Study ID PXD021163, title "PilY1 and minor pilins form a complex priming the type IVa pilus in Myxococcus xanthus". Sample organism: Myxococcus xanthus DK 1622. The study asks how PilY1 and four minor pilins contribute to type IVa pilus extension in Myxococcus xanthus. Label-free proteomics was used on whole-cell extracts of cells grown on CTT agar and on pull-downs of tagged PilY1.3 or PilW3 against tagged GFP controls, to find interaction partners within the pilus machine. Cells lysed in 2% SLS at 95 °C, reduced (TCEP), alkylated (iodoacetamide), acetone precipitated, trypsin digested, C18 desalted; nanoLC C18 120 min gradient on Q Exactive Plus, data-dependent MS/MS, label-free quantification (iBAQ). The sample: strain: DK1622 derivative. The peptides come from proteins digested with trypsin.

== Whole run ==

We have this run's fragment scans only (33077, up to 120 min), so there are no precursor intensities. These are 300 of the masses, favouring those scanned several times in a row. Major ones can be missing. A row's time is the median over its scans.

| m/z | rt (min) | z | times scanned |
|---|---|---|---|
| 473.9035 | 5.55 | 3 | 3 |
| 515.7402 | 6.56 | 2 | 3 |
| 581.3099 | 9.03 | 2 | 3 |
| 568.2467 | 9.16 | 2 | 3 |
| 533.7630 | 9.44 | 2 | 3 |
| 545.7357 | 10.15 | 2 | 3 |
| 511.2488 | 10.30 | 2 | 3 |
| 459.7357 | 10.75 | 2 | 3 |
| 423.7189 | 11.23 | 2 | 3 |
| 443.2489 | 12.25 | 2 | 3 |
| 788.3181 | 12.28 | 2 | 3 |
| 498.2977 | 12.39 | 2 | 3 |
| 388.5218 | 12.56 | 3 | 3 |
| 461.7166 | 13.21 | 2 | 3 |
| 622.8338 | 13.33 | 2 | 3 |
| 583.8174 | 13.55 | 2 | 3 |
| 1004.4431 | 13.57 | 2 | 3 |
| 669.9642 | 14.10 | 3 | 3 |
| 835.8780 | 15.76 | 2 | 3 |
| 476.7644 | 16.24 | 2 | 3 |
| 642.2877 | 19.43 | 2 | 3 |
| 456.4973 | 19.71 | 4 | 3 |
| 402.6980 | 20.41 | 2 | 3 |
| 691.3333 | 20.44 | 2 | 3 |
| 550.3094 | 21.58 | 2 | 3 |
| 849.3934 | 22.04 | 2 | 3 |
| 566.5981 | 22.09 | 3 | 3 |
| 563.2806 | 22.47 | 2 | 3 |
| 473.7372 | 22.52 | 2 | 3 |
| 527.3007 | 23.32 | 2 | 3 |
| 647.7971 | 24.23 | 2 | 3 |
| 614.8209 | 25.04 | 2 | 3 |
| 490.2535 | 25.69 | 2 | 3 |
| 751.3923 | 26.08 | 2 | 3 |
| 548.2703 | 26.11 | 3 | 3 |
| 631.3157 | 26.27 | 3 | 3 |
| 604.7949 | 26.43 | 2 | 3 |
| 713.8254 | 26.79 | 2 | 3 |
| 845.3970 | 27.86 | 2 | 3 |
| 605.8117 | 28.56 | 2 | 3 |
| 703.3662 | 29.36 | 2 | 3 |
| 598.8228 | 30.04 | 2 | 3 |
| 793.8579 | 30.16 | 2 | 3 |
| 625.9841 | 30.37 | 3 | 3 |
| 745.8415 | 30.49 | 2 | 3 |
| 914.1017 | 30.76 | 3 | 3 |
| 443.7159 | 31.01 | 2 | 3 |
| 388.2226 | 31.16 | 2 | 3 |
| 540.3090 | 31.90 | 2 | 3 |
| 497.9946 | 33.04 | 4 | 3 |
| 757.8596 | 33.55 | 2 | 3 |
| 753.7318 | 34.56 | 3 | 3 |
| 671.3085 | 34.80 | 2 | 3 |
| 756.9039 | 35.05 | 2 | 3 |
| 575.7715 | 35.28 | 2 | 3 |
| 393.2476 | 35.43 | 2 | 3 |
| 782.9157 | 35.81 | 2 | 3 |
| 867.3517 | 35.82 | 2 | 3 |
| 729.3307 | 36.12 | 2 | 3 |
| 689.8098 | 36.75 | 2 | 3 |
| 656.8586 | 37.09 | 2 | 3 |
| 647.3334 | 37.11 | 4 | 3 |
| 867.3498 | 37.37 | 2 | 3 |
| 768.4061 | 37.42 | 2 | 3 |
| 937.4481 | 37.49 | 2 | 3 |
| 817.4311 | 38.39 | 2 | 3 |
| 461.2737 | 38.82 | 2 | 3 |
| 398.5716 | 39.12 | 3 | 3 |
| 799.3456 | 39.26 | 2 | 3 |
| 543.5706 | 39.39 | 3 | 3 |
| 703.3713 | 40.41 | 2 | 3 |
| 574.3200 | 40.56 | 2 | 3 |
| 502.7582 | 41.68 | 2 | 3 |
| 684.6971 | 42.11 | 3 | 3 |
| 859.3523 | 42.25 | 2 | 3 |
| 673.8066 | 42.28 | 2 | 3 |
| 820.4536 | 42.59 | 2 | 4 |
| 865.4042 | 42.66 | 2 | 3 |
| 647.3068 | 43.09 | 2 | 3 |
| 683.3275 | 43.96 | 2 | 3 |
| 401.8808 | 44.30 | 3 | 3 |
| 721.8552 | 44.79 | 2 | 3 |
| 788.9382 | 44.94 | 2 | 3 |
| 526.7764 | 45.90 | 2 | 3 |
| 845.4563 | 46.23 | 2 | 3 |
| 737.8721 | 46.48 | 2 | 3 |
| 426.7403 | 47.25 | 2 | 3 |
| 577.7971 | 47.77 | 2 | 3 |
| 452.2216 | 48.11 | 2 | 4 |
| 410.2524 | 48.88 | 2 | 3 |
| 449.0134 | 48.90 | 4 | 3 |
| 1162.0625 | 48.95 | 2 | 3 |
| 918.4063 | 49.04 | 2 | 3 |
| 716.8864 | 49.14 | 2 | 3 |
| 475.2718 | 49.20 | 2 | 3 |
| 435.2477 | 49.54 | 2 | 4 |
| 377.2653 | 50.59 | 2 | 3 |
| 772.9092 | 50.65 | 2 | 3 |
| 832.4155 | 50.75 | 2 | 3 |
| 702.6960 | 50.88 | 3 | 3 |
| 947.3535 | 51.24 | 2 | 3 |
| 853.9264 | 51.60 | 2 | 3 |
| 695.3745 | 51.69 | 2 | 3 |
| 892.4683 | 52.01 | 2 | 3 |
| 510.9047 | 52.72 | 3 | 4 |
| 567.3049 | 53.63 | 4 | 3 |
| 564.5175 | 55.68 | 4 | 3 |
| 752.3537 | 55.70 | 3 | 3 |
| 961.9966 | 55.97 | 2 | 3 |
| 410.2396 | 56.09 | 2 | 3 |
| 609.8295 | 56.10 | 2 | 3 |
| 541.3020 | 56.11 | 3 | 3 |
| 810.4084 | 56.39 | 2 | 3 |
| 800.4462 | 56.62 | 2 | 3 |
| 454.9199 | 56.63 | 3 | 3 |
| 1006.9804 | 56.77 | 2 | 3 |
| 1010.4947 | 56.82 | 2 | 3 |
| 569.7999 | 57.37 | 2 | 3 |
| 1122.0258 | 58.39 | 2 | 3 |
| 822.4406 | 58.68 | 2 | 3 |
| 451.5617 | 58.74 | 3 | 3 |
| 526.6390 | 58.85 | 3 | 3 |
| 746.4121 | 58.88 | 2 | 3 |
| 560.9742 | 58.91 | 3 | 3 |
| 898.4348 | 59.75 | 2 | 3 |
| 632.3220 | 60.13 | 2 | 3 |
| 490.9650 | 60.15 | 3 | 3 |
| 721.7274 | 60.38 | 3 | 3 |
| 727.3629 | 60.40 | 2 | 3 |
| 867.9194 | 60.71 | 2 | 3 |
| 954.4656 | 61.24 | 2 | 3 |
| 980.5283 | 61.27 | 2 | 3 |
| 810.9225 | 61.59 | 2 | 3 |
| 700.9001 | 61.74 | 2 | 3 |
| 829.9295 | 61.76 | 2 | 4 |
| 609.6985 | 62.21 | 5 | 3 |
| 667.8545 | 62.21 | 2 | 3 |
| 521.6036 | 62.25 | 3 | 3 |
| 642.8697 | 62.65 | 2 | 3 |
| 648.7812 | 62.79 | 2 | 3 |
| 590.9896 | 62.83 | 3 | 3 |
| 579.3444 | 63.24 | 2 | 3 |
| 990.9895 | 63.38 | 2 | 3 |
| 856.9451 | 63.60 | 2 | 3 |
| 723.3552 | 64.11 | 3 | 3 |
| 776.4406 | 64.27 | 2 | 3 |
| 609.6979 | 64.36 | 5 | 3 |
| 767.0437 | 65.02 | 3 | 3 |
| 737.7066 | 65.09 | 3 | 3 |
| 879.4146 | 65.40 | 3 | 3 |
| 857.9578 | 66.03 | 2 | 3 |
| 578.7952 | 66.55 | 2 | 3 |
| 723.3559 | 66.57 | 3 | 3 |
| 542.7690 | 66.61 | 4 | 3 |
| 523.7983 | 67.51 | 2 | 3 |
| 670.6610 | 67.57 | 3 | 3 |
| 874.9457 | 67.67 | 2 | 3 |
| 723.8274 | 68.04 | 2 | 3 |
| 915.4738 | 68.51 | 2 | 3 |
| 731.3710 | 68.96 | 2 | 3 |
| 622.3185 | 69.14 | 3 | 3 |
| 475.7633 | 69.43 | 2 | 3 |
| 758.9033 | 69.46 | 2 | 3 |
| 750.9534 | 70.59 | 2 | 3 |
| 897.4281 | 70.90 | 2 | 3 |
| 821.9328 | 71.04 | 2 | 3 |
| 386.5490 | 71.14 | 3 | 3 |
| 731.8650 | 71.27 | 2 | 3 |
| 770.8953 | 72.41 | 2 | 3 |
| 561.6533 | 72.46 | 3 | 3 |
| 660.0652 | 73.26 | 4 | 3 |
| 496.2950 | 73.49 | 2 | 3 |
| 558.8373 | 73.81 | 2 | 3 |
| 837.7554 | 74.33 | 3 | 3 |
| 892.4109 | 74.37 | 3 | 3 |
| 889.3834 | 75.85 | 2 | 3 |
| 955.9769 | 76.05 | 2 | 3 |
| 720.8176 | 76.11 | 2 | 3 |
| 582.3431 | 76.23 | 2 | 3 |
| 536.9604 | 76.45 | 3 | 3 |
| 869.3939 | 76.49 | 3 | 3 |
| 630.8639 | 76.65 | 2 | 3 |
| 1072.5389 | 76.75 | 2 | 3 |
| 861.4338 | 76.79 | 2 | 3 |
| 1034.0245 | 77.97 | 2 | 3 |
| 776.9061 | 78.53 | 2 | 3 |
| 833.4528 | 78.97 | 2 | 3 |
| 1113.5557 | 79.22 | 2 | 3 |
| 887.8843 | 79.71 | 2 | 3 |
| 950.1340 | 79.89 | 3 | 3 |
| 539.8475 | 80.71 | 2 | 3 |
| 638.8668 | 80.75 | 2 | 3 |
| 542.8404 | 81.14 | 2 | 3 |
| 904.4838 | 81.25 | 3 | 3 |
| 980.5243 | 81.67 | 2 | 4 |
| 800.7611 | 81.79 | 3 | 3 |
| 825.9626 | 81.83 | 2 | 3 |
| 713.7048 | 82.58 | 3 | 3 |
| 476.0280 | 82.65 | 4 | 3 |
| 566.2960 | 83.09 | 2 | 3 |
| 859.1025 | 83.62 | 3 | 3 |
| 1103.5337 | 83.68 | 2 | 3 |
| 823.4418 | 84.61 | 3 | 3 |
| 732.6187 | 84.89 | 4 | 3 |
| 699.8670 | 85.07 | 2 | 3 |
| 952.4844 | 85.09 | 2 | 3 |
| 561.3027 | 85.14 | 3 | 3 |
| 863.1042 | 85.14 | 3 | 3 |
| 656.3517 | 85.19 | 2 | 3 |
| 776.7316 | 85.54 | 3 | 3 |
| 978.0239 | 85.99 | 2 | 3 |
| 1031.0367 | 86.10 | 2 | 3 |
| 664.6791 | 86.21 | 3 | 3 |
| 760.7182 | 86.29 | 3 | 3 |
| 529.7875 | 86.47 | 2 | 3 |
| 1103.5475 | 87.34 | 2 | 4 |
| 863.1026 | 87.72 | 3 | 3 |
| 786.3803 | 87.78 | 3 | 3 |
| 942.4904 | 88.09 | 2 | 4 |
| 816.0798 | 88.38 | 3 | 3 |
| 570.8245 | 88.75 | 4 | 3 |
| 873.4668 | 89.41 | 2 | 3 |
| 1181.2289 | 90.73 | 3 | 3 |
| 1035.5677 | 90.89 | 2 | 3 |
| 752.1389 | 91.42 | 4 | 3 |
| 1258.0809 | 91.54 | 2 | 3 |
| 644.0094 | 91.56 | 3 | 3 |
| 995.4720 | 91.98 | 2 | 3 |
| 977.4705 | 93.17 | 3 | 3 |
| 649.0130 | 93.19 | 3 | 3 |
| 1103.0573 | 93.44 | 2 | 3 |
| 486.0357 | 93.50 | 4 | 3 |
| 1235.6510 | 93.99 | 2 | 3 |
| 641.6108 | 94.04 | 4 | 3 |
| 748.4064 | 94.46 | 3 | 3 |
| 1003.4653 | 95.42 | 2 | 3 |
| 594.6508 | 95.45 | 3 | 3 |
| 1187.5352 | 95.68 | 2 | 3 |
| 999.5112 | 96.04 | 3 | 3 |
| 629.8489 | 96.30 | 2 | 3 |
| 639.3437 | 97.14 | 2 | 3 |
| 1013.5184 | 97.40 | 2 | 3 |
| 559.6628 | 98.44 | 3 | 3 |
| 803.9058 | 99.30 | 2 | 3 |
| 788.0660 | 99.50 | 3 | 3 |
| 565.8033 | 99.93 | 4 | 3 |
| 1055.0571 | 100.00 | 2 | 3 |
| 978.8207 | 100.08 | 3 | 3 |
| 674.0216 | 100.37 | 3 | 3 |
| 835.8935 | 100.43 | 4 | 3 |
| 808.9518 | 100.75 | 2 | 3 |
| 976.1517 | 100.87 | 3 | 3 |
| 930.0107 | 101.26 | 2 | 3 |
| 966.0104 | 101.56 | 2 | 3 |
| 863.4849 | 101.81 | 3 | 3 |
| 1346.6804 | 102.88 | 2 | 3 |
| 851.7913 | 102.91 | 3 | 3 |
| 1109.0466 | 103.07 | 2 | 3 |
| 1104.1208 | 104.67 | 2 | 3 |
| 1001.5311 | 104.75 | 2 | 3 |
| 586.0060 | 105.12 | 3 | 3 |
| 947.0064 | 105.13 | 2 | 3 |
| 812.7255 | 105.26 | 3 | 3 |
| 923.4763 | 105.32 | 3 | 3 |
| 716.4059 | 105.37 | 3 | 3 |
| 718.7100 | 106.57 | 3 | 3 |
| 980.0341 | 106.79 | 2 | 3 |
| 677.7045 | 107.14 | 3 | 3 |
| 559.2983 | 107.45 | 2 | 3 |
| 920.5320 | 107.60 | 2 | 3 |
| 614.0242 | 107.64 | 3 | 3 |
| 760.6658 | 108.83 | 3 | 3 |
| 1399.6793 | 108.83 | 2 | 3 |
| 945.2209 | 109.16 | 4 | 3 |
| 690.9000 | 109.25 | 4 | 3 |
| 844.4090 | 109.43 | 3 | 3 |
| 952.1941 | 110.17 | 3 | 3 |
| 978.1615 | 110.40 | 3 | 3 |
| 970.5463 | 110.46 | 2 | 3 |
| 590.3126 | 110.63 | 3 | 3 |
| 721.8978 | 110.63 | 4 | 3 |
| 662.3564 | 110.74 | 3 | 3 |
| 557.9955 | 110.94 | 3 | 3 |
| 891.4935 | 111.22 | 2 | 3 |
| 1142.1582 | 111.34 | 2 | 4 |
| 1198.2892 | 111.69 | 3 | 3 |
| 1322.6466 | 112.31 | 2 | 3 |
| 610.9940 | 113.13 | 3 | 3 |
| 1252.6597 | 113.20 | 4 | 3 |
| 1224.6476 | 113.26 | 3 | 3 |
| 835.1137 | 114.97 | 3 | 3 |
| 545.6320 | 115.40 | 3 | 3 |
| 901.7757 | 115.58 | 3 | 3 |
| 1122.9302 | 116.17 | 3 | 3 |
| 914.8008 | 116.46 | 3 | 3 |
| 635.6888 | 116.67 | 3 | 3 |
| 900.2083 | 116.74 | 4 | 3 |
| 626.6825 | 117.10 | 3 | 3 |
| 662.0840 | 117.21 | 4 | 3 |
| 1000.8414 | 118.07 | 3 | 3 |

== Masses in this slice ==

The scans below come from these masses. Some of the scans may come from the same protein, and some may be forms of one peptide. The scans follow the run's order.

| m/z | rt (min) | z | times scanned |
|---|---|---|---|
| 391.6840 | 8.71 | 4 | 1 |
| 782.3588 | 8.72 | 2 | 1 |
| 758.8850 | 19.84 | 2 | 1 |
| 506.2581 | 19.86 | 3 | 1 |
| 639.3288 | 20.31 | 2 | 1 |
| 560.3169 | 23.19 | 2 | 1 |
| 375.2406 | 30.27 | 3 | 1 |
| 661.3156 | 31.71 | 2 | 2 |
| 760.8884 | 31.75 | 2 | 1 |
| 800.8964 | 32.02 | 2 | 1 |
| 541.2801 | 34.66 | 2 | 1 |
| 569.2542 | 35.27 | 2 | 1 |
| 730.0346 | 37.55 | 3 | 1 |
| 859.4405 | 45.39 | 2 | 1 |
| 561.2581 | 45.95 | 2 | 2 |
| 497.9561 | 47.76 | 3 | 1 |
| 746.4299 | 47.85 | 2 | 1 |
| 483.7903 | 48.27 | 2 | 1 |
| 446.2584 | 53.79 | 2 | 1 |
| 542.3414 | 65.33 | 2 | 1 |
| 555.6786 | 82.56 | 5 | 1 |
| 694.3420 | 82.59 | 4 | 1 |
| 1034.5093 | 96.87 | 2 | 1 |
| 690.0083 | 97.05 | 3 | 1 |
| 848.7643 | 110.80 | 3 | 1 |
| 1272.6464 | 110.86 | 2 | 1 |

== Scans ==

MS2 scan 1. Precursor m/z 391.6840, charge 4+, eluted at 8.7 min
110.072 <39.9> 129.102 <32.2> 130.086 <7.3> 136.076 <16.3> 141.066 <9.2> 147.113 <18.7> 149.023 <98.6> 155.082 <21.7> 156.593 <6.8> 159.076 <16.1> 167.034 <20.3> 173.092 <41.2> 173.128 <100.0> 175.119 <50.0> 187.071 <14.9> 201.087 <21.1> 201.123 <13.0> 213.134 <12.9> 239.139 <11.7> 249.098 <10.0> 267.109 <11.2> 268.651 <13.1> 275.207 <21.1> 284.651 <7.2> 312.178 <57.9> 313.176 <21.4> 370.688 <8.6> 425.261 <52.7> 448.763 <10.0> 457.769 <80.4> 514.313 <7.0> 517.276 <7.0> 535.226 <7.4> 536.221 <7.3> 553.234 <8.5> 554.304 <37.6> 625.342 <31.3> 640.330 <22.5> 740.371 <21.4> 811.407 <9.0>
Top candidate: AEEHGTQADAEIHR
Estimated probability: 99%
Explained peaks: {"y1": 175.119, "y2": 312.178, "y2 2+": 156.593, "y3": 425.261, "y3 2+": 213.134, "y4": 554.304, "y5": 625.342, "y5 2+": 313.176, "y6": 740.371, "y6 2+": 370.688, "y7": 811.407, "b2": 201.087, "y4-H2O 2+": 268.651, "a2": 173.092, "int GT-H2O": 141.066, "int GT": 159.076, "int AD": 187.071, "int EH-H2O": 249.098, "int EH": 267.109, "H immonium": 110.072}

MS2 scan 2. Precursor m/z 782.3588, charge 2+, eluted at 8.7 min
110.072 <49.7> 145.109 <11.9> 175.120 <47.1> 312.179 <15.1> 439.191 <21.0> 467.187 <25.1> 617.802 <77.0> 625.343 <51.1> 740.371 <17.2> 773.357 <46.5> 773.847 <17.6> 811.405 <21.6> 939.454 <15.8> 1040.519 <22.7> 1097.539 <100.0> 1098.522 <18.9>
The same neutral mass as scan 1, in a different charge state and at about the same time. Recurring here: scan 1's y1, y2, y5, y6 and y7.
Top candidate: AEEHGTQADAEIHR
Estimated probability: 99%
Explained peaks: {"y1": 175.120, "y2": 312.179, "y5": 625.343, "y6": 740.371, "y7": 811.405, "y9": 1040.519, "y10": 1097.539, "y11 2+": 617.802, "b4": 467.187, "parent-H2O 2+": 773.357, "parent-NH3 2+": 773.847, "H immonium": 110.072}

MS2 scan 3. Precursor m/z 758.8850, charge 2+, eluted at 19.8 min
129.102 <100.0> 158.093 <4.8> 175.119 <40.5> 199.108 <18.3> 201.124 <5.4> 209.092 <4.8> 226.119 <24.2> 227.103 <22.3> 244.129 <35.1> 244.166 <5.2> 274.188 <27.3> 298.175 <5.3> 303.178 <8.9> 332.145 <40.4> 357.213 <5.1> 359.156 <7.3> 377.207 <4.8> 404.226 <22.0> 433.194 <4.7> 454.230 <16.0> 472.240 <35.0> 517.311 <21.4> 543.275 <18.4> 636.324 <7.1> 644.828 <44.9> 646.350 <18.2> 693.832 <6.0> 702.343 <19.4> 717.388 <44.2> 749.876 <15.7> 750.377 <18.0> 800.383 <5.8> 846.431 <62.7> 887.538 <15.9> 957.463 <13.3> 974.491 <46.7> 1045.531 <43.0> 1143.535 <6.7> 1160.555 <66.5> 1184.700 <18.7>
Top candidate: LDKDAQEAELTQR
Estimated probability: 99%
Explained peaks: {"y1": 175.119, "y2": 303.178, "y3": 404.226, "y4": 517.311, "y5": 646.350, "y6": 717.388, "y7": 846.431, "y8": 974.491, "y9": 1045.531, "y10": 1160.555, "y11 2+": 644.828, "y12 2+": 702.343, "b3": 357.213, "b4": 472.240, "b5": 543.275, "b7": 800.383, "y1-NH3": 158.093, "y8-NH3": 957.463, "y10-NH3": 1143.535, "y12-NH3 2+": 693.832, "b4-H2O": 454.230, "a2": 201.124, "parent-H2O 2+": 749.876, "parent-NH3 2+": 750.377, "int DK": 244.129, "int DKD": 359.156}

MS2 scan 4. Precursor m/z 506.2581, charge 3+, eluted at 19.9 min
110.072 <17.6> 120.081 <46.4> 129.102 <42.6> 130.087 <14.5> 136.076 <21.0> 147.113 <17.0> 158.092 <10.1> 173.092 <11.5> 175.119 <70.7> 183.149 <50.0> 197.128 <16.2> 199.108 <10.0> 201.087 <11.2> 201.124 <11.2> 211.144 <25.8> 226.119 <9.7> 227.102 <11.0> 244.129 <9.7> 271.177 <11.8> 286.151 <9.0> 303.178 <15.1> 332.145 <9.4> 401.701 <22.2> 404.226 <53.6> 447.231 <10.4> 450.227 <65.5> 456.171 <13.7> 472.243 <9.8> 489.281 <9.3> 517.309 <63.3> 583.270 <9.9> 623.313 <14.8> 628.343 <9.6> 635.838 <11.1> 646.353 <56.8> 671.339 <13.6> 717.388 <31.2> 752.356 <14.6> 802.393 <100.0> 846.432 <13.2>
The same neutral mass as scan 3, in a different charge state and at about the same time. Shared peaks include scan 3's b4, y1, y2, y3, y4, y5, y6 and y7.
Top candidate: LDKDAQEAELTQR
Estimated probability: 99%
Explained peaks: {"y1": 175.119, "y2": 303.178, "y3": 404.226, "y4": 517.309, "y5": 646.353, "y6": 717.388, "y7": 846.432, "b4": 472.243, "b6": 671.339, "y1-NH3": 158.092, "y2-NH3": 286.151, "y5-H2O": 628.343, "a2": 201.124}

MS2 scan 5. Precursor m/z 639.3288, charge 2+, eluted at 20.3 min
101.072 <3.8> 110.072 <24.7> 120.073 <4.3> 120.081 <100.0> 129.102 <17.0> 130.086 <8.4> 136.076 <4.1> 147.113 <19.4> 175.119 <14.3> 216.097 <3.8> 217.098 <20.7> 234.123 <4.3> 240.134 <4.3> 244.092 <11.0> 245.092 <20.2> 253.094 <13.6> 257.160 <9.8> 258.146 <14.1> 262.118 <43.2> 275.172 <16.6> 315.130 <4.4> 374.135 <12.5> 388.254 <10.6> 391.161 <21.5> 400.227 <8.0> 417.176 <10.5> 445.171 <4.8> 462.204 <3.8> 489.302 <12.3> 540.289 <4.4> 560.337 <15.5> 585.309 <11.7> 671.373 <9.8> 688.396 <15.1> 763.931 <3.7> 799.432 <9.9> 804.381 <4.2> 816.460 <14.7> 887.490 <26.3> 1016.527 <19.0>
Top candidate: FNEAQQATIQK
Estimated probability: 99%
Explained peaks: {"y1": 147.113, "y2": 275.172, "y3": 388.254, "y4": 489.302, "y5": 560.337, "y6": 688.396, "y7": 816.460, "y8": 887.490, "y9": 1016.527, "b2": 262.118, "b3": 391.161, "b4": 462.204, "y1-H2O": 129.102, "y1-NH3": 130.086, "y2-H2O": 257.160, "y2-NH3": 258.146, "y6-NH3": 671.373, "y7-NH3": 799.432, "b2-NH3": 245.092, "b3-NH3": 374.135, "b4-NH3": 445.171, "a2": 234.123, "int NE-CO": 216.097, "int NE": 244.092, "int NEA": 315.130, "Q immonium": 101.072, "F immonium": 120.081}

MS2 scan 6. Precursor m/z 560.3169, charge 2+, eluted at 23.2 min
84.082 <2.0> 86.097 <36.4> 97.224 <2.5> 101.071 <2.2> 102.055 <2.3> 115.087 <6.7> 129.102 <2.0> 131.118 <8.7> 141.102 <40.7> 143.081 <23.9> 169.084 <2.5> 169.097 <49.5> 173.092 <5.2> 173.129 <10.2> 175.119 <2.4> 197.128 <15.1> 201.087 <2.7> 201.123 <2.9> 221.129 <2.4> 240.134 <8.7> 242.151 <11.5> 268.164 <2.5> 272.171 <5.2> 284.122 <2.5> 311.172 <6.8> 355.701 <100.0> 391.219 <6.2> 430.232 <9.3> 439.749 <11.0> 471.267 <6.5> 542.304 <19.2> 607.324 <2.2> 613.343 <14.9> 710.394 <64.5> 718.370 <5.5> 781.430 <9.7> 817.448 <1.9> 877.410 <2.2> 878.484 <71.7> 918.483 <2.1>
Top candidate: AAVPAPAAAQPR
Estimated probability: 90%
Explained peaks: {"y1": 175.119, "y2": 272.171, "y4": 471.267, "y5": 542.304, "y6": 613.343, "y7": 710.394, "y7 2+": 355.701, "y8": 781.430, "y8 2+": 391.219, "y9": 878.484, "y9 2+": 439.749, "b2": 143.081, "b3": 242.151, "a2": 115.087, "int PA-CO": 141.102, "int PA": 169.097, "int VP": 197.128, "int APA": 240.134, "int AVP": 268.164, "int APAA": 311.172, "Q immonium": 101.071}

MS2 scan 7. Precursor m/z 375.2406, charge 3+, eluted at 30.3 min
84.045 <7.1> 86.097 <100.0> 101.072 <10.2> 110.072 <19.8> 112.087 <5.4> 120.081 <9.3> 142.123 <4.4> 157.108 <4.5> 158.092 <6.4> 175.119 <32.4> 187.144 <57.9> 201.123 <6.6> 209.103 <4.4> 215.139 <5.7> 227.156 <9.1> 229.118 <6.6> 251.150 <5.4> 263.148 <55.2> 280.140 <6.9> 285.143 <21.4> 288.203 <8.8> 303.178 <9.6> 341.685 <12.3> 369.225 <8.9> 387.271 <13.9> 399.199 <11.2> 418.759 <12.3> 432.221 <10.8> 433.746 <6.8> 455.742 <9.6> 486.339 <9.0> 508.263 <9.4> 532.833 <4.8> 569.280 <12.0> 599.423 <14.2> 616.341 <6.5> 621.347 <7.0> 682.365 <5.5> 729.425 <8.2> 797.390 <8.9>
Top candidate: RRPDLVVLR
Estimated probability: 99%
Explained peaks: {"y1": 175.119, "y2": 288.203, "y3": 387.271, "y4": 486.339, "y5": 599.423, "b2 2+": 157.108, "b4 2+": 263.148, "b6 2+": 369.225, "b7 2+": 418.759, "y1-NH3": 158.092, "b4-NH3": 508.263, "b5-NH3": 621.347, "int DL-CO": 201.123, "int DL": 229.118, "L/I immonium": 86.097, "R-NH3 immonium": 112.087}
Further peaks fit a co-eluting peptide: TIIDLHEQR [z=3] - b2 215.139, y2 303.178, y3 432.221, y4 569.280, y5 682.365, y6 797.390

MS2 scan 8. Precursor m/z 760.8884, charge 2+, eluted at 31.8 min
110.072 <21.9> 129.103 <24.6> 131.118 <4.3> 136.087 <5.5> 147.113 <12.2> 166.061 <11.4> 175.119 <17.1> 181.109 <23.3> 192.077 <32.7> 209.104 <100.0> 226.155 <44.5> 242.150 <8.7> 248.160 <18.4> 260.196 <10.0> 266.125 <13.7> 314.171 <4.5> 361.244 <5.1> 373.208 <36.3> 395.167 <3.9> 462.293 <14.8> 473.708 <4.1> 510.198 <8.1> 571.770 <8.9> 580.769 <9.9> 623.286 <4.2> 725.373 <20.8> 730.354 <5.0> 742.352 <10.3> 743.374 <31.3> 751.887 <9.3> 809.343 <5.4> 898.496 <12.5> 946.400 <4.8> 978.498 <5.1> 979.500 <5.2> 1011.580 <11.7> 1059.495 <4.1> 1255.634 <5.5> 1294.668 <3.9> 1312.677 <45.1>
Top candidate: AHGEDLGEHLTLTK
Estimated probability: 99%
Explained peaks: {"y1": 147.113, "y2": 248.160, "y3": 361.244, "y4": 462.293, "y8": 898.496, "y9": 1011.580, "y11": 1255.634, "y12": 1312.677, "y13 2+": 725.373, "b2": 209.104, "b3": 266.125, "b4": 395.167, "b5": 510.198, "b6": 623.286, "b8": 809.343, "b9": 946.400, "b9 2+": 473.708, "b10": 1059.495, "b11 2+": 580.769, "y1-H2O": 129.103, "y12-H2O": 1294.668, "b11-H2O 2+": 571.770, "a2": 181.109, "parent-H2O 2+": 751.887, "H immonium": 110.072}

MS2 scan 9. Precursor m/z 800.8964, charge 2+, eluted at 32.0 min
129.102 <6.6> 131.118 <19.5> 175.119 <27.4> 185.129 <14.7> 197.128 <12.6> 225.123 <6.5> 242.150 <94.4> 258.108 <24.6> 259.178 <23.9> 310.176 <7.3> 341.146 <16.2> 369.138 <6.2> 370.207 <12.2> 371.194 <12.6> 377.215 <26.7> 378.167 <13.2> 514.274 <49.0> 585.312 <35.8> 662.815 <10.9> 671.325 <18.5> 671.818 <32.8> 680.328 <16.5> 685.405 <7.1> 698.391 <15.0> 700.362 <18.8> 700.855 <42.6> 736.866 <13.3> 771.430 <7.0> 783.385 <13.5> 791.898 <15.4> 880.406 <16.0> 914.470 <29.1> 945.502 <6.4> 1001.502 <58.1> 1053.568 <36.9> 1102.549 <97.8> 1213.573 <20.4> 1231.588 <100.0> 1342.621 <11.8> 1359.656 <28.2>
Top candidate: GALQETSDTLAHTTR
Estimated probability: 99%
Explained peaks: {"y1": 175.119, "y3": 377.215, "y4": 514.274, "y5": 585.312, "y6": 698.391, "y8": 914.470, "y9": 1001.502, "y10": 1102.549, "y11": 1231.588, "y12": 1359.656, "y12 2+": 680.328, "y13 2+": 736.866, "b3": 242.150, "b4": 370.207, "y11-H2O": 1213.573, "y12-NH3": 1342.621, "y12-H2O 2+": 671.325, "y12-NH3 2+": 671.818, "parent-H2O 2+": 791.898, "int AL": 185.129, "int QE": 258.108, "int LQE": 371.194}

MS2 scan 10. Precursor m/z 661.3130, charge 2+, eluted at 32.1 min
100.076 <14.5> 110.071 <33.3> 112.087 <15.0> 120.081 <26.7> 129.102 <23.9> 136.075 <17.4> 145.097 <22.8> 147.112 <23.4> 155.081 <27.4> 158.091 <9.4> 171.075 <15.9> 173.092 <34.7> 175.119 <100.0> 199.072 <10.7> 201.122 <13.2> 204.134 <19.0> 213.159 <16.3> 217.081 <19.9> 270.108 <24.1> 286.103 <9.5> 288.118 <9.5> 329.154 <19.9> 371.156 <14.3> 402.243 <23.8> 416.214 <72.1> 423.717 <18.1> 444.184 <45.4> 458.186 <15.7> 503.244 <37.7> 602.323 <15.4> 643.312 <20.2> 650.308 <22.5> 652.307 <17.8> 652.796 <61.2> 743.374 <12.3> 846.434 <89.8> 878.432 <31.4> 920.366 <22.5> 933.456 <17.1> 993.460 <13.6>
Top candidate: ATDTSPVFSPDGK
Estimated probability: 90%
Explained peaks: {"y1": 147.112, "y2": 204.134, "y4": 416.214, "y5": 503.244, "y6": 650.308, "y8": 846.434, "y8 2+": 423.717, "y9": 933.456, "b2": 173.092, "b3": 288.118, "y1-H2O": 129.102, "b2-H2O": 155.081, "b3-H2O": 270.108, "b4-H2O": 371.156, "b5-H2O": 458.186, "a2": 145.097, "parent-H2O 2+": 652.307, "parent-NH3 2+": 652.796, "int TD-H2O": 199.072, "int TD": 217.081, "F immonium": 120.081}
Further peaks fit a co-eluting peptide: RGDDFEAELNR [z=2] - y1 175.119, b3 329.154, y3 402.243, b4 444.184, y5 602.323, y7 878.432, b8 920.366, y8 993.460

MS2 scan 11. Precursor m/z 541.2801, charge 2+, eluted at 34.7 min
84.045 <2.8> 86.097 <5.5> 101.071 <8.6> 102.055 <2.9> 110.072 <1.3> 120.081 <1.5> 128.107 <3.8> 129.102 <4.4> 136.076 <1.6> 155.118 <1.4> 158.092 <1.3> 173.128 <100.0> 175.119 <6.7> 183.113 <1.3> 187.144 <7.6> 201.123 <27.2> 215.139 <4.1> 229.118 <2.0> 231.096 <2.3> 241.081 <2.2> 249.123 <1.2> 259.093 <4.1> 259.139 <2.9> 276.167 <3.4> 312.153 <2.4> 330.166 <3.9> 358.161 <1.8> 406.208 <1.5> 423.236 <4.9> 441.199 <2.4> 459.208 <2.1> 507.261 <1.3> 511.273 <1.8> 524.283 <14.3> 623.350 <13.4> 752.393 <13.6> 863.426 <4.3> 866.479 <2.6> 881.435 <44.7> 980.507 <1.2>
Top candidate: TVEEVTFTR
Estimated probability: 99%
Explained peaks: {"y1": 175.119, "y2": 276.167, "y3": 423.236, "y4": 524.283, "y5": 623.350, "y6": 752.393, "y7": 881.435, "y8": 980.507, "b2": 201.123, "b3": 330.166, "b4": 459.208, "y1-NH3": 158.092, "y2-NH3": 259.139, "y3-NH3": 406.208, "y4-NH3": 507.261, "y7-H2O": 863.426, "b2-H2O": 183.113, "b3-H2O": 312.153, "b4-H2O": 441.199, "a2": 173.128, "int VE": 229.118, "int EE-CO": 231.096, "int EE-H2O": 241.081, "int TF": 249.123, "int EE": 259.093, "int VEE": 358.161, "E-H2O immonium": 84.045, "E immonium": 102.055, "F immonium": 120.081}

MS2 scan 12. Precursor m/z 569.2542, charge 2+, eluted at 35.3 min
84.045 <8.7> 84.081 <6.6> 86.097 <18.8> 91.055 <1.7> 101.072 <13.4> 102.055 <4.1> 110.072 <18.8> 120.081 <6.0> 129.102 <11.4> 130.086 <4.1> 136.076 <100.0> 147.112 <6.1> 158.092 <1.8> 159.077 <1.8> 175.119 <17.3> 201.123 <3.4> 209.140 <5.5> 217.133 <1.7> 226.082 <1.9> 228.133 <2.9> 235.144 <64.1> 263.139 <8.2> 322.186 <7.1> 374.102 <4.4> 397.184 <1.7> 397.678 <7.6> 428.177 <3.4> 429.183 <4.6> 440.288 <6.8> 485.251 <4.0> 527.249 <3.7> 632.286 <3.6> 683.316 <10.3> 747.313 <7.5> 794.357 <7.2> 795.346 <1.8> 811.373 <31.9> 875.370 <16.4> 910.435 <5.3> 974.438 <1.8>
Top candidate: YVQDM(ox)YFR
Estimated probability: 99%
Explained peaks: {"y1": 175.119, "y2": 322.186, "y3": 485.251, "y4": 632.286, "y5": 747.313, "y6": 875.370, "y7": 974.438, "b2": 263.139, "y1-NH3": 158.092, "y5-CH4SO": 683.316, "y6-CH4SO": 811.373, "y6-H2O 2+": 429.183, "y7-CH4SO": 910.435, "a2": 235.144, "int VQ": 228.133, "Q-NH3 immonium": 84.045, "Q immonium": 101.072, "F immonium": 120.081, "Y immonium": 136.076}

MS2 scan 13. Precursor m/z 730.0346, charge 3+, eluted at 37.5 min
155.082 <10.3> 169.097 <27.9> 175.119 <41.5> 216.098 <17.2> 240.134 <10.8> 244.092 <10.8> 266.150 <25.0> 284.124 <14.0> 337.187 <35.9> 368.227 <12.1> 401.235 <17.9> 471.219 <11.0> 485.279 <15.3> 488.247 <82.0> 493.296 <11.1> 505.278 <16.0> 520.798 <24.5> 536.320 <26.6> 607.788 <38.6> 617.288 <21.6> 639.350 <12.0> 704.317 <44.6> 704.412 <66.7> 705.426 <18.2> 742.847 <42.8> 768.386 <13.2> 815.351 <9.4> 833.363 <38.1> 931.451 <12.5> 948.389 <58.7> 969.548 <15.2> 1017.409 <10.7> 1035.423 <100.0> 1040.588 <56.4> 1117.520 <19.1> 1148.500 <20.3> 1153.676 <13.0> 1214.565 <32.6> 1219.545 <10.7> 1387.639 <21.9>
Top candidate: KAPAPAPAPPAALSDESEPTDR
Estimated probability: 99%
Explained peaks: {"y1": 175.119, "y4": 488.247, "y5": 617.288, "y6": 704.317, "y7": 833.363, "y8": 948.389, "y9": 1035.423, "y10": 1148.500, "y11": 1219.545, "y13": 1387.639, "y14 2+": 742.847, "b4": 368.227, "b6": 536.320, "b8": 704.412, "b9 2+": 401.235, "b11": 969.548, "b11 2+": 485.279, "b12": 1040.588, "b12 2+": 520.798, "b13": 1153.676, "y4-NH3": 471.219, "y7-H2O": 815.351, "y9-H2O": 1017.409, "int AP": 169.097, "int APA": 240.134, "int PAP": 266.150, "int APAP": 337.187, "int PAPAPA": 505.278}

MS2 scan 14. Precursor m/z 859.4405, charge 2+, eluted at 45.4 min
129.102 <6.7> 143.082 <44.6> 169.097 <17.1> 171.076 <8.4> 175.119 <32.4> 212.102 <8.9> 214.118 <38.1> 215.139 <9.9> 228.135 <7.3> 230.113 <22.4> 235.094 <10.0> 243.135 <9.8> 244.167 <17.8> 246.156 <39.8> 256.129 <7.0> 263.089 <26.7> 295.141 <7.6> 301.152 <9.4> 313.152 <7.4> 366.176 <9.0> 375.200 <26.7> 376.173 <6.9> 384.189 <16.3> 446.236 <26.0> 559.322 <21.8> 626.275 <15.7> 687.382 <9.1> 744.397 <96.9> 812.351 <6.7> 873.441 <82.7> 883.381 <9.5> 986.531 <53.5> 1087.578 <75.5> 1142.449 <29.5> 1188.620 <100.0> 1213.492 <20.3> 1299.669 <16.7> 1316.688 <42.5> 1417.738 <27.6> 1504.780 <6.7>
Top candidate: AAASTQTTLEGQLAEAR
Estimated probability: 99%
Explained peaks: {"y1": 175.119, "y2": 246.156, "y3": 375.200, "y4": 446.236, "y5": 559.322, "y6": 687.382, "y7": 744.397, "y8": 873.441, "y9": 986.531, "y10": 1087.578, "y11": 1188.620, "y12": 1316.688, "y13": 1417.738, "y14": 1504.780, "b2": 143.082, "b3": 214.118, "b4": 301.152, "y12-NH3": 1299.669, "b5-H2O": 384.189, "int TQ-H2O": 212.102, "int TL": 215.139, "int TQ": 230.113, "int LE": 243.135}

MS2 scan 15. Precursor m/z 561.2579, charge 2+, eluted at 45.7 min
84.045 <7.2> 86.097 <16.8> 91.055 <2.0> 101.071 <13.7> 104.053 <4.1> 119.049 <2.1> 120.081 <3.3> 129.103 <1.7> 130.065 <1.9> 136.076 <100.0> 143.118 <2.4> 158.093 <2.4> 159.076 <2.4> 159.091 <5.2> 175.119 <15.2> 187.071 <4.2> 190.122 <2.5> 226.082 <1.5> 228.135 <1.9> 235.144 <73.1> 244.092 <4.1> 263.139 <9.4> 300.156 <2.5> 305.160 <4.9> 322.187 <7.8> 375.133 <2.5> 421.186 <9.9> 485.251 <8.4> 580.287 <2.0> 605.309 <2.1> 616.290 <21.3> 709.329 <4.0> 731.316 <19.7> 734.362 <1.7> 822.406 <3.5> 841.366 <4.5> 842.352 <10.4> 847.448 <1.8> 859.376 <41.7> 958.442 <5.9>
Compared with scan 12, the neutral mass is about 15.99 Da lighter. The peaks in common include scan 12's b2, y1, y2 and y3. Shifted by that mass: that scan's y4 to 616.290, y5 to 731.316, y6 to 859.376, y7 to 958.442.
Top candidate: YVQDMYFR
Estimated probability: 99%
Explained peaks: {"y1": 175.119, "y2": 322.187, "y3": 485.251, "y4": 616.290, "y5": 731.316, "y6": 859.376, "y7": 958.442, "b2": 263.139, "y1-NH3": 158.093, "y2-NH3": 305.160, "y6-H2O": 841.366, "y6-NH3": 842.352, "y6-H2O 2+": 421.186, "a2": 235.144, "int VQ": 228.135, "int QD": 244.092, "int QDM": 375.133, "Q-NH3 immonium": 84.045, "Q immonium": 101.071, "M immonium": 104.053, "F immonium": 120.081, "Y immonium": 136.076}

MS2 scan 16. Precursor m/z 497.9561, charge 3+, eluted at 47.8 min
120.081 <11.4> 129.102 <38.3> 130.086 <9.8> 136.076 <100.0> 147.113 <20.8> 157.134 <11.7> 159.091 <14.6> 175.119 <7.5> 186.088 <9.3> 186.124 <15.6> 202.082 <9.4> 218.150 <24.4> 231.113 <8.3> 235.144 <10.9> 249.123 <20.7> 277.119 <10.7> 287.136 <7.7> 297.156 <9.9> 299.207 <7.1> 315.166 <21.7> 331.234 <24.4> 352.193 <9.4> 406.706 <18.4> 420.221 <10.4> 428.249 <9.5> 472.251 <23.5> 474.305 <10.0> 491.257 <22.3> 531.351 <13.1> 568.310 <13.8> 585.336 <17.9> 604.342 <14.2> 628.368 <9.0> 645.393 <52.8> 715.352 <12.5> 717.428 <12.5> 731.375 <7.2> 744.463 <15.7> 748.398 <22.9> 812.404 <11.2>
Top candidate: GKITGQYVNSILAK
Estimated probability: 99%
Explained peaks: {"y1": 147.113, "y2": 218.150, "y3": 331.234, "y5": 531.351, "y6": 645.393, "y7": 744.463, "b2": 186.124, "b3": 299.207, "b6": 585.336, "b7": 748.398, "y1-H2O": 129.102, "y1-NH3": 130.086, "y6-NH3": 628.368, "b6-NH3": 568.310, "b7-NH3": 731.375, "b9-H2O 2+": 472.251, "int GQ": 186.088, "int NS": 202.082, "int TGQ": 287.136, "int NSI-H2O": 297.156, "int NSI": 315.166, "int NSIL": 428.249, "Y immonium": 136.076}

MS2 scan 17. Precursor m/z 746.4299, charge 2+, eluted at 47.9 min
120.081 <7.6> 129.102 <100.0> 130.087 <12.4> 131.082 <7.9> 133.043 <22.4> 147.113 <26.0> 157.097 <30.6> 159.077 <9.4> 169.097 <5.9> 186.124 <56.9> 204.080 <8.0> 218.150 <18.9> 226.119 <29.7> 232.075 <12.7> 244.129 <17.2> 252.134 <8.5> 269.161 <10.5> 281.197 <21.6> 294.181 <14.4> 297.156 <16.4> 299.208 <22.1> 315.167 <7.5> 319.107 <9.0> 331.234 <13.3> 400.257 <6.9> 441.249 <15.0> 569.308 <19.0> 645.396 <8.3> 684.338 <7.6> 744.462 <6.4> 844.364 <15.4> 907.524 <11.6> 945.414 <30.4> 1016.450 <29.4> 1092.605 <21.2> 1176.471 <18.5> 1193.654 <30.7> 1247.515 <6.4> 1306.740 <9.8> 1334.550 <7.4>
Same neutral mass as scan 16, at another charge and at about the same time. Shared peaks include scan 16's b2, b3, y1, y2, y3, y6 and y7.
Top candidate: GKITGQYVNSILAK
Estimated probability: 99%
Explained peaks: {"y1": 147.113, "y2": 218.150, "y3": 331.234, "y6": 645.396, "y7": 744.462, "y8": 907.524, "y10": 1092.605, "y11": 1193.654, "y12": 1306.740, "b2": 186.124, "b3": 299.208, "b4": 400.257, "y1-H2O": 129.102, "y1-NH3": 130.087, "b2-NH3": 169.097, "b3-H2O": 281.197}
Further peaks fit a co-eluting peptide: GVSAC(cam)ATC(cam)DGAFFK [z=2] - b2 157.097, b3 244.129, y2 294.181, b4 315.167, y3 441.249, y5 569.308, y6 684.338, y7 844.364, y8 945.414, y9 1016.450, y11 1247.515, y12 1334.550

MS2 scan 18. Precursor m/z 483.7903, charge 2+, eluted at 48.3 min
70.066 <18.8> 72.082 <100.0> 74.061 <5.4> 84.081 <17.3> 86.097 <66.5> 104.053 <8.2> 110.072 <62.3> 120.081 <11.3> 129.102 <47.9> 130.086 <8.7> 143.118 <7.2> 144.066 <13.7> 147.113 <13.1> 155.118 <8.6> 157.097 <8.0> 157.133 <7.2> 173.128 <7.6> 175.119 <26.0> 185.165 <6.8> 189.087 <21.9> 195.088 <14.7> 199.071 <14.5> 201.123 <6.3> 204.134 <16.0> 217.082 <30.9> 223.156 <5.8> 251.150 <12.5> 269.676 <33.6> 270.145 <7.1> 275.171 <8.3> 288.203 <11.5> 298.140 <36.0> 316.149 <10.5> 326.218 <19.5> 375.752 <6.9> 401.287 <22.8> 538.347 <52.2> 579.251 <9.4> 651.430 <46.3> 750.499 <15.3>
Top candidate: DTVLHILR
Estimated probability: 99%
Explained peaks: {"y1": 175.119, "y2": 288.203, "y3": 401.287, "y4": 538.347, "y4 2+": 269.676, "y5": 651.430, "y5 2+": 326.218, "y6": 750.499, "y6 2+": 375.752, "b2": 217.082, "b3": 316.149, "b2-H2O": 199.071, "b3-H2O": 298.140, "a2": 189.087, "int TV-CO": 173.128, "int TV": 201.123, "int LH-CO": 223.156, "int LH": 251.150, "V immonium": 72.082, "T immonium": 74.061, "L/I immonium": 86.097, "H immonium": 110.072}

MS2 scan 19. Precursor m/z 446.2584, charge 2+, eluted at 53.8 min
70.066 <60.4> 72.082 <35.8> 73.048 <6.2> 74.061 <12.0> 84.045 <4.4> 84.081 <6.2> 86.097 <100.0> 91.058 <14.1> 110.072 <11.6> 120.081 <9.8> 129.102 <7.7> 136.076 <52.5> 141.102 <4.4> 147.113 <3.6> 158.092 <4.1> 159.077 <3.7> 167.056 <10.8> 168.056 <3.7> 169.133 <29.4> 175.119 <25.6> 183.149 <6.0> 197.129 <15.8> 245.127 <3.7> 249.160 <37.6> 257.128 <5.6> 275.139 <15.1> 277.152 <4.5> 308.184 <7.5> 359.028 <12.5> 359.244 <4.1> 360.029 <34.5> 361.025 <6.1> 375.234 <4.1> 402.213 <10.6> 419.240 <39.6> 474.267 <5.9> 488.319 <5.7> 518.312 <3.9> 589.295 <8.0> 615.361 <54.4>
Top candidate: IYPVPFR
Estimated probability: 98%
Explained peaks: {"y1": 175.119, "y3": 419.240, "y4": 518.312, "y5": 615.361, "y5 2+": 308.184, "b2": 277.152, "y1-NH3": 158.092, "y3-NH3": 402.213, "a2": 249.160, "int PV-CO": 169.133, "int PV": 197.129, "int PF": 245.127, "P immonium": 70.066, "V immonium": 72.082, "L/I immonium": 86.097, "F immonium": 120.081, "Y immonium": 136.076}

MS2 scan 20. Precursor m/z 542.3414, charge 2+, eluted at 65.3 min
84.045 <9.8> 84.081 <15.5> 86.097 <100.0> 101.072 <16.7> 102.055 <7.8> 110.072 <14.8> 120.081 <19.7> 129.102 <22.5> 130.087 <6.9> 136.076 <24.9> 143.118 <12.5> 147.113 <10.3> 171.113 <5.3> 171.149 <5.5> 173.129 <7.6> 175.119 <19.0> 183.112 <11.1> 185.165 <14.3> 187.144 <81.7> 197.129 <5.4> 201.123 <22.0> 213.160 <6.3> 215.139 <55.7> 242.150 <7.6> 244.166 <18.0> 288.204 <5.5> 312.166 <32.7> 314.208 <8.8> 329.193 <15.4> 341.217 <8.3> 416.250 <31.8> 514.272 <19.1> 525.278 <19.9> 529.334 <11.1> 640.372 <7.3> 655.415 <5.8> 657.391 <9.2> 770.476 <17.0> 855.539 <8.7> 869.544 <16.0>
Top candidate: TLVIQLPTAK
Estimated probability: 99%
Explained peaks: {"y1": 147.113, "y4": 416.250, "y5": 529.334, "y6": 657.391, "y7": 770.476, "y8": 869.544, "b2": 215.139, "b3": 314.208, "y1-H2O": 129.102, "y1-NH3": 130.087, "y2-NH3": 201.123, "y6-NH3": 640.372, "b2-H2O": 197.129, "a2": 187.144, "int LV-CO": 185.165, "int LV": 213.160, "int IQ": 242.150, "int VIQ": 341.217, "Q-NH3 immonium": 84.045, "K-NH3 immonium": 84.081, "L/I immonium": 86.097, "Q immonium": 101.072}

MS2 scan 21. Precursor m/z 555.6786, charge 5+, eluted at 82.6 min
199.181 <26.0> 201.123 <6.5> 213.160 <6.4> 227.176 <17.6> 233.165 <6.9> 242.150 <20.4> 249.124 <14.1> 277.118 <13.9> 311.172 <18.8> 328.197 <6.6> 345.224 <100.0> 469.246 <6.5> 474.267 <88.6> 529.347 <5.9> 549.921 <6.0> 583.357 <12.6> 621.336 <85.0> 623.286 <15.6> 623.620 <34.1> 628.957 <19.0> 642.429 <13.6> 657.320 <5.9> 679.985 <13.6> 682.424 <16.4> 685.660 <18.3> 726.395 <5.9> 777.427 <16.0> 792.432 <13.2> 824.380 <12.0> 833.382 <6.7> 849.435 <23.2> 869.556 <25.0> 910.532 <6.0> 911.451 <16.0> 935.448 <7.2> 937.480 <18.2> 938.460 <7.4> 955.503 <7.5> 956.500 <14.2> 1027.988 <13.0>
Top candidate: WDEGHVHLMTHALHYGLGVFEGIR
Estimated probability: 90%
Explained peaks: {"y3": 345.224, "y4": 474.267, "y5": 621.336, "y5 2+": 311.172, "y7": 777.427, "b16 3+": 628.957, "b18 2+": 1027.988, "b18 3+": 685.660, "y3-NH3": 328.197, "int FE-CO": 249.124, "int FE": 277.118}

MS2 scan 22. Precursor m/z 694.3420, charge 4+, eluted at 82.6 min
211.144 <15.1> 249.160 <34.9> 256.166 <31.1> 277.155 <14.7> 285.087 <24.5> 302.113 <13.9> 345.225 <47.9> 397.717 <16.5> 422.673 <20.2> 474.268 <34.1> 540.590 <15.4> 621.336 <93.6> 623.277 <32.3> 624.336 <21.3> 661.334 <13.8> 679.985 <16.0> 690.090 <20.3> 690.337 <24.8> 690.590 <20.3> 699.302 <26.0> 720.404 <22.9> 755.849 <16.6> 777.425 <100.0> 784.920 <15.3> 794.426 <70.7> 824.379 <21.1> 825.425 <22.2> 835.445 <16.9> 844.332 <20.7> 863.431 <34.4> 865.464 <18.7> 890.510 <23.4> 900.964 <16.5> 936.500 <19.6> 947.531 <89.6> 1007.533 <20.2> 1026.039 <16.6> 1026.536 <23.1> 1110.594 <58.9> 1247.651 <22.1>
The same neutral mass as scan 21, in a different charge state and at about the same time. Recurring here: that scan's y3, y4, y5 and y7.
Top candidate: WDEGHVHLMTHALHYGLGVFEGIR
Estimated probability: 90%
Explained peaks: {"y3": 345.225, "y4": 474.268, "y5": 621.336, "y6": 720.404, "y7": 777.425, "y8": 890.510, "y9": 947.531, "y10": 1110.594, "y11": 1247.651, "y11 2+": 624.336, "y14 2+": 784.920, "y15 2+": 835.445, "y16 2+": 900.964, "y18 2+": 1026.039, "y23 3+": 863.431, "b2": 302.113, "parent-NH3 4+": 690.090, "parent-NH3 4+ 13C": 690.337, "parent-NH3 4+ 13C2": 690.590, "y18 2+ 13C": 1026.536}

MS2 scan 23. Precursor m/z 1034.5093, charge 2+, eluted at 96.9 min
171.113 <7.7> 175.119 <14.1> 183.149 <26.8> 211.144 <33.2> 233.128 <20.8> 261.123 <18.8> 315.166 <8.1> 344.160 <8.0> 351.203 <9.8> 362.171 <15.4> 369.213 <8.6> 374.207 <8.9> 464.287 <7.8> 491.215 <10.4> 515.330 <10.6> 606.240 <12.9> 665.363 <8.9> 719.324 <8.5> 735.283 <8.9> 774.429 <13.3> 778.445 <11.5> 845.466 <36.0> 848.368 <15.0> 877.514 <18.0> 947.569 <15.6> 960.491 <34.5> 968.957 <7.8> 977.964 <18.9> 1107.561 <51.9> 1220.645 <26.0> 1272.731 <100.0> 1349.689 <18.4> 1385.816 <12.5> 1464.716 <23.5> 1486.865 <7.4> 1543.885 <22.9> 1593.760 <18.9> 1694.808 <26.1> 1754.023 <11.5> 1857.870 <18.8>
Top candidate: IPYTEDELFDAC(cam)VNLLR
Estimated probability: 99%
Explained peaks: {"y1": 175.119, "y4": 515.330, "y6": 774.429, "y7": 845.466, "y8": 960.491, "y9": 1107.561, "y10": 1220.645, "y11": 1349.689, "y12": 1464.716, "y13": 1593.760, "y14": 1694.808, "y15": 1857.870, "y16 2+": 977.964, "b2": 211.144, "b3": 374.207, "b6": 719.324, "b7": 848.368, "y16-H2O 2+": 968.957, "a2": 183.149, "int PY-CO": 233.128, "int PY": 261.123, "int PYT-H2O": 344.160, "int PYT": 362.171, "int PYTE": 491.215, "int PYTED": 606.240, "int PYTEDE": 735.283}
Further peaks fit a co-eluting peptide: VAGSPIGTIPIDSLFSPIRK [z=2] - b2 171.113, b4 315.166, y8 947.569, y11 1272.731, y12 1385.816, y13 1486.865, y14 1543.885, y16 1754.023

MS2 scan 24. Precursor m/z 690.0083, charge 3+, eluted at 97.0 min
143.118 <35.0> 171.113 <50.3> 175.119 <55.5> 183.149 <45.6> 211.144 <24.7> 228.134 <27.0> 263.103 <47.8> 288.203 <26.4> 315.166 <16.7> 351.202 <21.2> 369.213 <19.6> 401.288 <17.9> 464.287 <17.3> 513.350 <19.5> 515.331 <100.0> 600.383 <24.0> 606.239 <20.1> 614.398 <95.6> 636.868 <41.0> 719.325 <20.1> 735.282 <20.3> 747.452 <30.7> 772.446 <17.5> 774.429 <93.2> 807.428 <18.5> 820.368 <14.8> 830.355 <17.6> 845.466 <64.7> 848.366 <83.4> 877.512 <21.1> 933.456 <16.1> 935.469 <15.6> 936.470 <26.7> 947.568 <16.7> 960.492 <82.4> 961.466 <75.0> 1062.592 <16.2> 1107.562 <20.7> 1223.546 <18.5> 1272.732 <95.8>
The same neutral mass as scan 23, in a different charge state and at about the same time. Recurring here: scan 23's b6, b7, y1, y4, y6, y7, y8 and y9.
Top candidate: IPYTEDELFDAC(cam)VNLLR
Estimated probability: 99%
Explained peaks: {"y1": 175.119, "y2": 288.203, "y3": 401.288, "y4": 515.331, "y5": 614.398, "y6": 774.429, "y7": 845.466, "y8": 960.492, "y9": 1107.562, "b2": 211.144, "b6": 719.325, "b7": 848.366, "b10": 1223.546, "b7-H2O": 830.355, "a2": 183.149, "a7": 820.368, "int FD": 263.103, "int PYTED": 606.239, "int PYTEDE": 735.282}
Further peaks fit a co-eluting peptide: VAGSPIGTIPIDSLFSPIRK [z=3] - b2 171.113, b3 228.134, b4 315.166, y4 513.350, y5 600.383, y6 747.452, y8 947.568, y9 1062.592, y11 1272.732

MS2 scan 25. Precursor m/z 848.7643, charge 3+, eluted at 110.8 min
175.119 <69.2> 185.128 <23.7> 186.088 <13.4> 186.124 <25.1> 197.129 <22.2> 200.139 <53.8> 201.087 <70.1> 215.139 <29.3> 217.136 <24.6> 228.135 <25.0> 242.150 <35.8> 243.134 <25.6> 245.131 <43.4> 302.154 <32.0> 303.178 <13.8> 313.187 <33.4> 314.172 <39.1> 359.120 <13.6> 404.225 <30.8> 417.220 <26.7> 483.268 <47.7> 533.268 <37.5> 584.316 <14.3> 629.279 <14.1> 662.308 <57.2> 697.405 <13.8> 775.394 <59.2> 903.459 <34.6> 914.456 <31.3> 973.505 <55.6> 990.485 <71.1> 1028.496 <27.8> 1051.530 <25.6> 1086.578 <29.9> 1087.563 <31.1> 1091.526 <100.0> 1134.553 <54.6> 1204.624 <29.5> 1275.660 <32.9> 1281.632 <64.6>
Top candidate: AELEADLTGQIQALTSQLEETQR
Estimated probability: 99%
Explained peaks: {"y1": 175.119, "y2": 303.178, "y3": 404.225, "y4": 533.268, "y5": 662.308, "y6": 775.394, "y7": 903.459, "y8": 990.485, "y9": 1091.526, "y10": 1204.624, "y11": 1275.660, "y19 2+": 1051.530, "b2": 201.087, "b3": 314.172, "b6": 629.279, "b10": 1028.496, "int AL": 185.128, "int GQ": 186.088, "int LT-H2O": 197.129, "int LT": 215.139, "int QI": 242.150, "int EL": 243.134, "int IQA": 313.187}

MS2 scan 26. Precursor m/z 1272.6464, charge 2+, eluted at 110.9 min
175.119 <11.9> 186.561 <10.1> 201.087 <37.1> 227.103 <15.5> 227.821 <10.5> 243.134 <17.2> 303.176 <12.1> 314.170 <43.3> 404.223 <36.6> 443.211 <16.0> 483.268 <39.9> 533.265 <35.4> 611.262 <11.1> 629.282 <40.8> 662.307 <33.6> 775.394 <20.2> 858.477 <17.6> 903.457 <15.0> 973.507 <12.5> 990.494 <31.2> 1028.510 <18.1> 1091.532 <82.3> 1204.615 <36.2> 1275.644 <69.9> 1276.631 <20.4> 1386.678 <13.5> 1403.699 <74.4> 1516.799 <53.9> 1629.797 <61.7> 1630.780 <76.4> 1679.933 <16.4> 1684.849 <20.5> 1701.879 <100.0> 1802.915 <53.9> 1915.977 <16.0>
Same neutral mass as scan 25, at another charge and at about the same time. Recurring here: scan 25's y4, y5, y6, y7, y8, y9, y10 and y11.
Top candidate: AELEADLTGQIQALTSQLEETQR
Estimated probability: 99%
Explained peaks: {"y1": 175.119, "y2": 303.176, "y3": 404.223, "y4": 533.265, "y5": 662.307, "y6": 775.394, "y7": 903.457, "y8": 990.494, "y9": 1091.532, "y10": 1204.615, "y11": 1275.644, "y12": 1403.699, "y13": 1516.799, "y15": 1701.879, "y16": 1802.915, "y17": 1915.977, "b2": 201.087, "b3": 314.170, "b4": 443.211, "b6": 629.282, "y12-NH3": 1386.678, "y15-NH3": 1684.849, "b6-H2O": 611.262, "int EL": 243.134}

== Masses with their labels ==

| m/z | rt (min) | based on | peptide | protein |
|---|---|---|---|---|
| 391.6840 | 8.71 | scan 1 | AEEHGTQADAEIHR | aglZ |
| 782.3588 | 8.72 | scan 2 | AEEHGTQADAEIHR | aglZ |
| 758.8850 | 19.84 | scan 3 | LDKDAQEAELTQR | aglZ |
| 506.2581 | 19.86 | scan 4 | LDKDAQEAELTQR | aglZ |
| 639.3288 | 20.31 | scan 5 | FNEAQQATIQK | aglZ |
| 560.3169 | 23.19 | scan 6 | AAVPAPAAAQPR | - |
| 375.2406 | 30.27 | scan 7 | RRPDLVVLR | aglZ |
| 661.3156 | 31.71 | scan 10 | ATDTSPVFSPDGK | Peptidase, S9C (Acylaminoacyl-peptidase) subfamily (Q1CY03) |
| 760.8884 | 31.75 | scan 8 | AHGEDLGEHLTLTK | aglZ |
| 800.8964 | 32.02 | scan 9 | GALQETSDTLAHTTR | aglZ |
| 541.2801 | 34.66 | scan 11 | TVEEVTFTR | ilvE |
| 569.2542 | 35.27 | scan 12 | YVQDM(ox)YFR | ilvE |
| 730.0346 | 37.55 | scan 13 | KAPAPAPAPPAALSDESEPTDR | aglZ |
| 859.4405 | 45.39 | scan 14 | AAASTQTTLEGQLAEAR | aglZ |
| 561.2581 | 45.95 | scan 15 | YVQDMYFR | ilvE |
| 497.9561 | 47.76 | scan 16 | GKITGQYVNSILAK | ilvE |
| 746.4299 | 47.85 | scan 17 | GKITGQYVNSILAK | ilvE |
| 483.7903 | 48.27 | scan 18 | DTVLHILR | ilvE |
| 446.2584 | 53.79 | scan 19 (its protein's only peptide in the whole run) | IYPVPFR | Uncharacterized protein (Q1DBC2) (rests on one peptide) |
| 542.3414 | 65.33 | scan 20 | TLVIQLPTAK | aglZ |
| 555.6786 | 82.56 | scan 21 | WDEGHVHLMTHALHYGLGVFEGIR | ilvE |
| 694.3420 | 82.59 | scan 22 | WDEGHVHLMTHALHYGLGVFEGIR | ilvE |
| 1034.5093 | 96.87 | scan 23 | IPYTEDELFDAC(cam)VNLLR | ilvE |
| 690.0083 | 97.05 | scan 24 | IPYTEDELFDAC(cam)VNLLR | ilvE |
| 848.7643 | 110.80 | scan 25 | AELEADLTGQIQALTSQLEETQR | aglZ |
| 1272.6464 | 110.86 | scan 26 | AELEADLTGQIQALTSQLEETQR | aglZ |

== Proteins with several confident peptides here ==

- Scans 1, 2, 3, 4, 5, 7, 8, 9, 13, 14, 20, 25 and 26: 10 peptides of Adventurous-gliding motility protein Z (aglZ, Q1D823). These scans cover residues 45-53, 272-282, 435-448, 483-495, 604-626, 808-822, 929-959 and 1350-1381 of its 1395 residues.
- Scans 11, 12, 15, 16, 17, 18, 21, 22, 23 and 24: 6 peptides of Branched-chain-amino-acid aminotransferase (ilvE, Q1D827). These scans cover residues 23-46, 78-94, 166-179, 232-239, 244-252 and 292-299 of its 315 residues.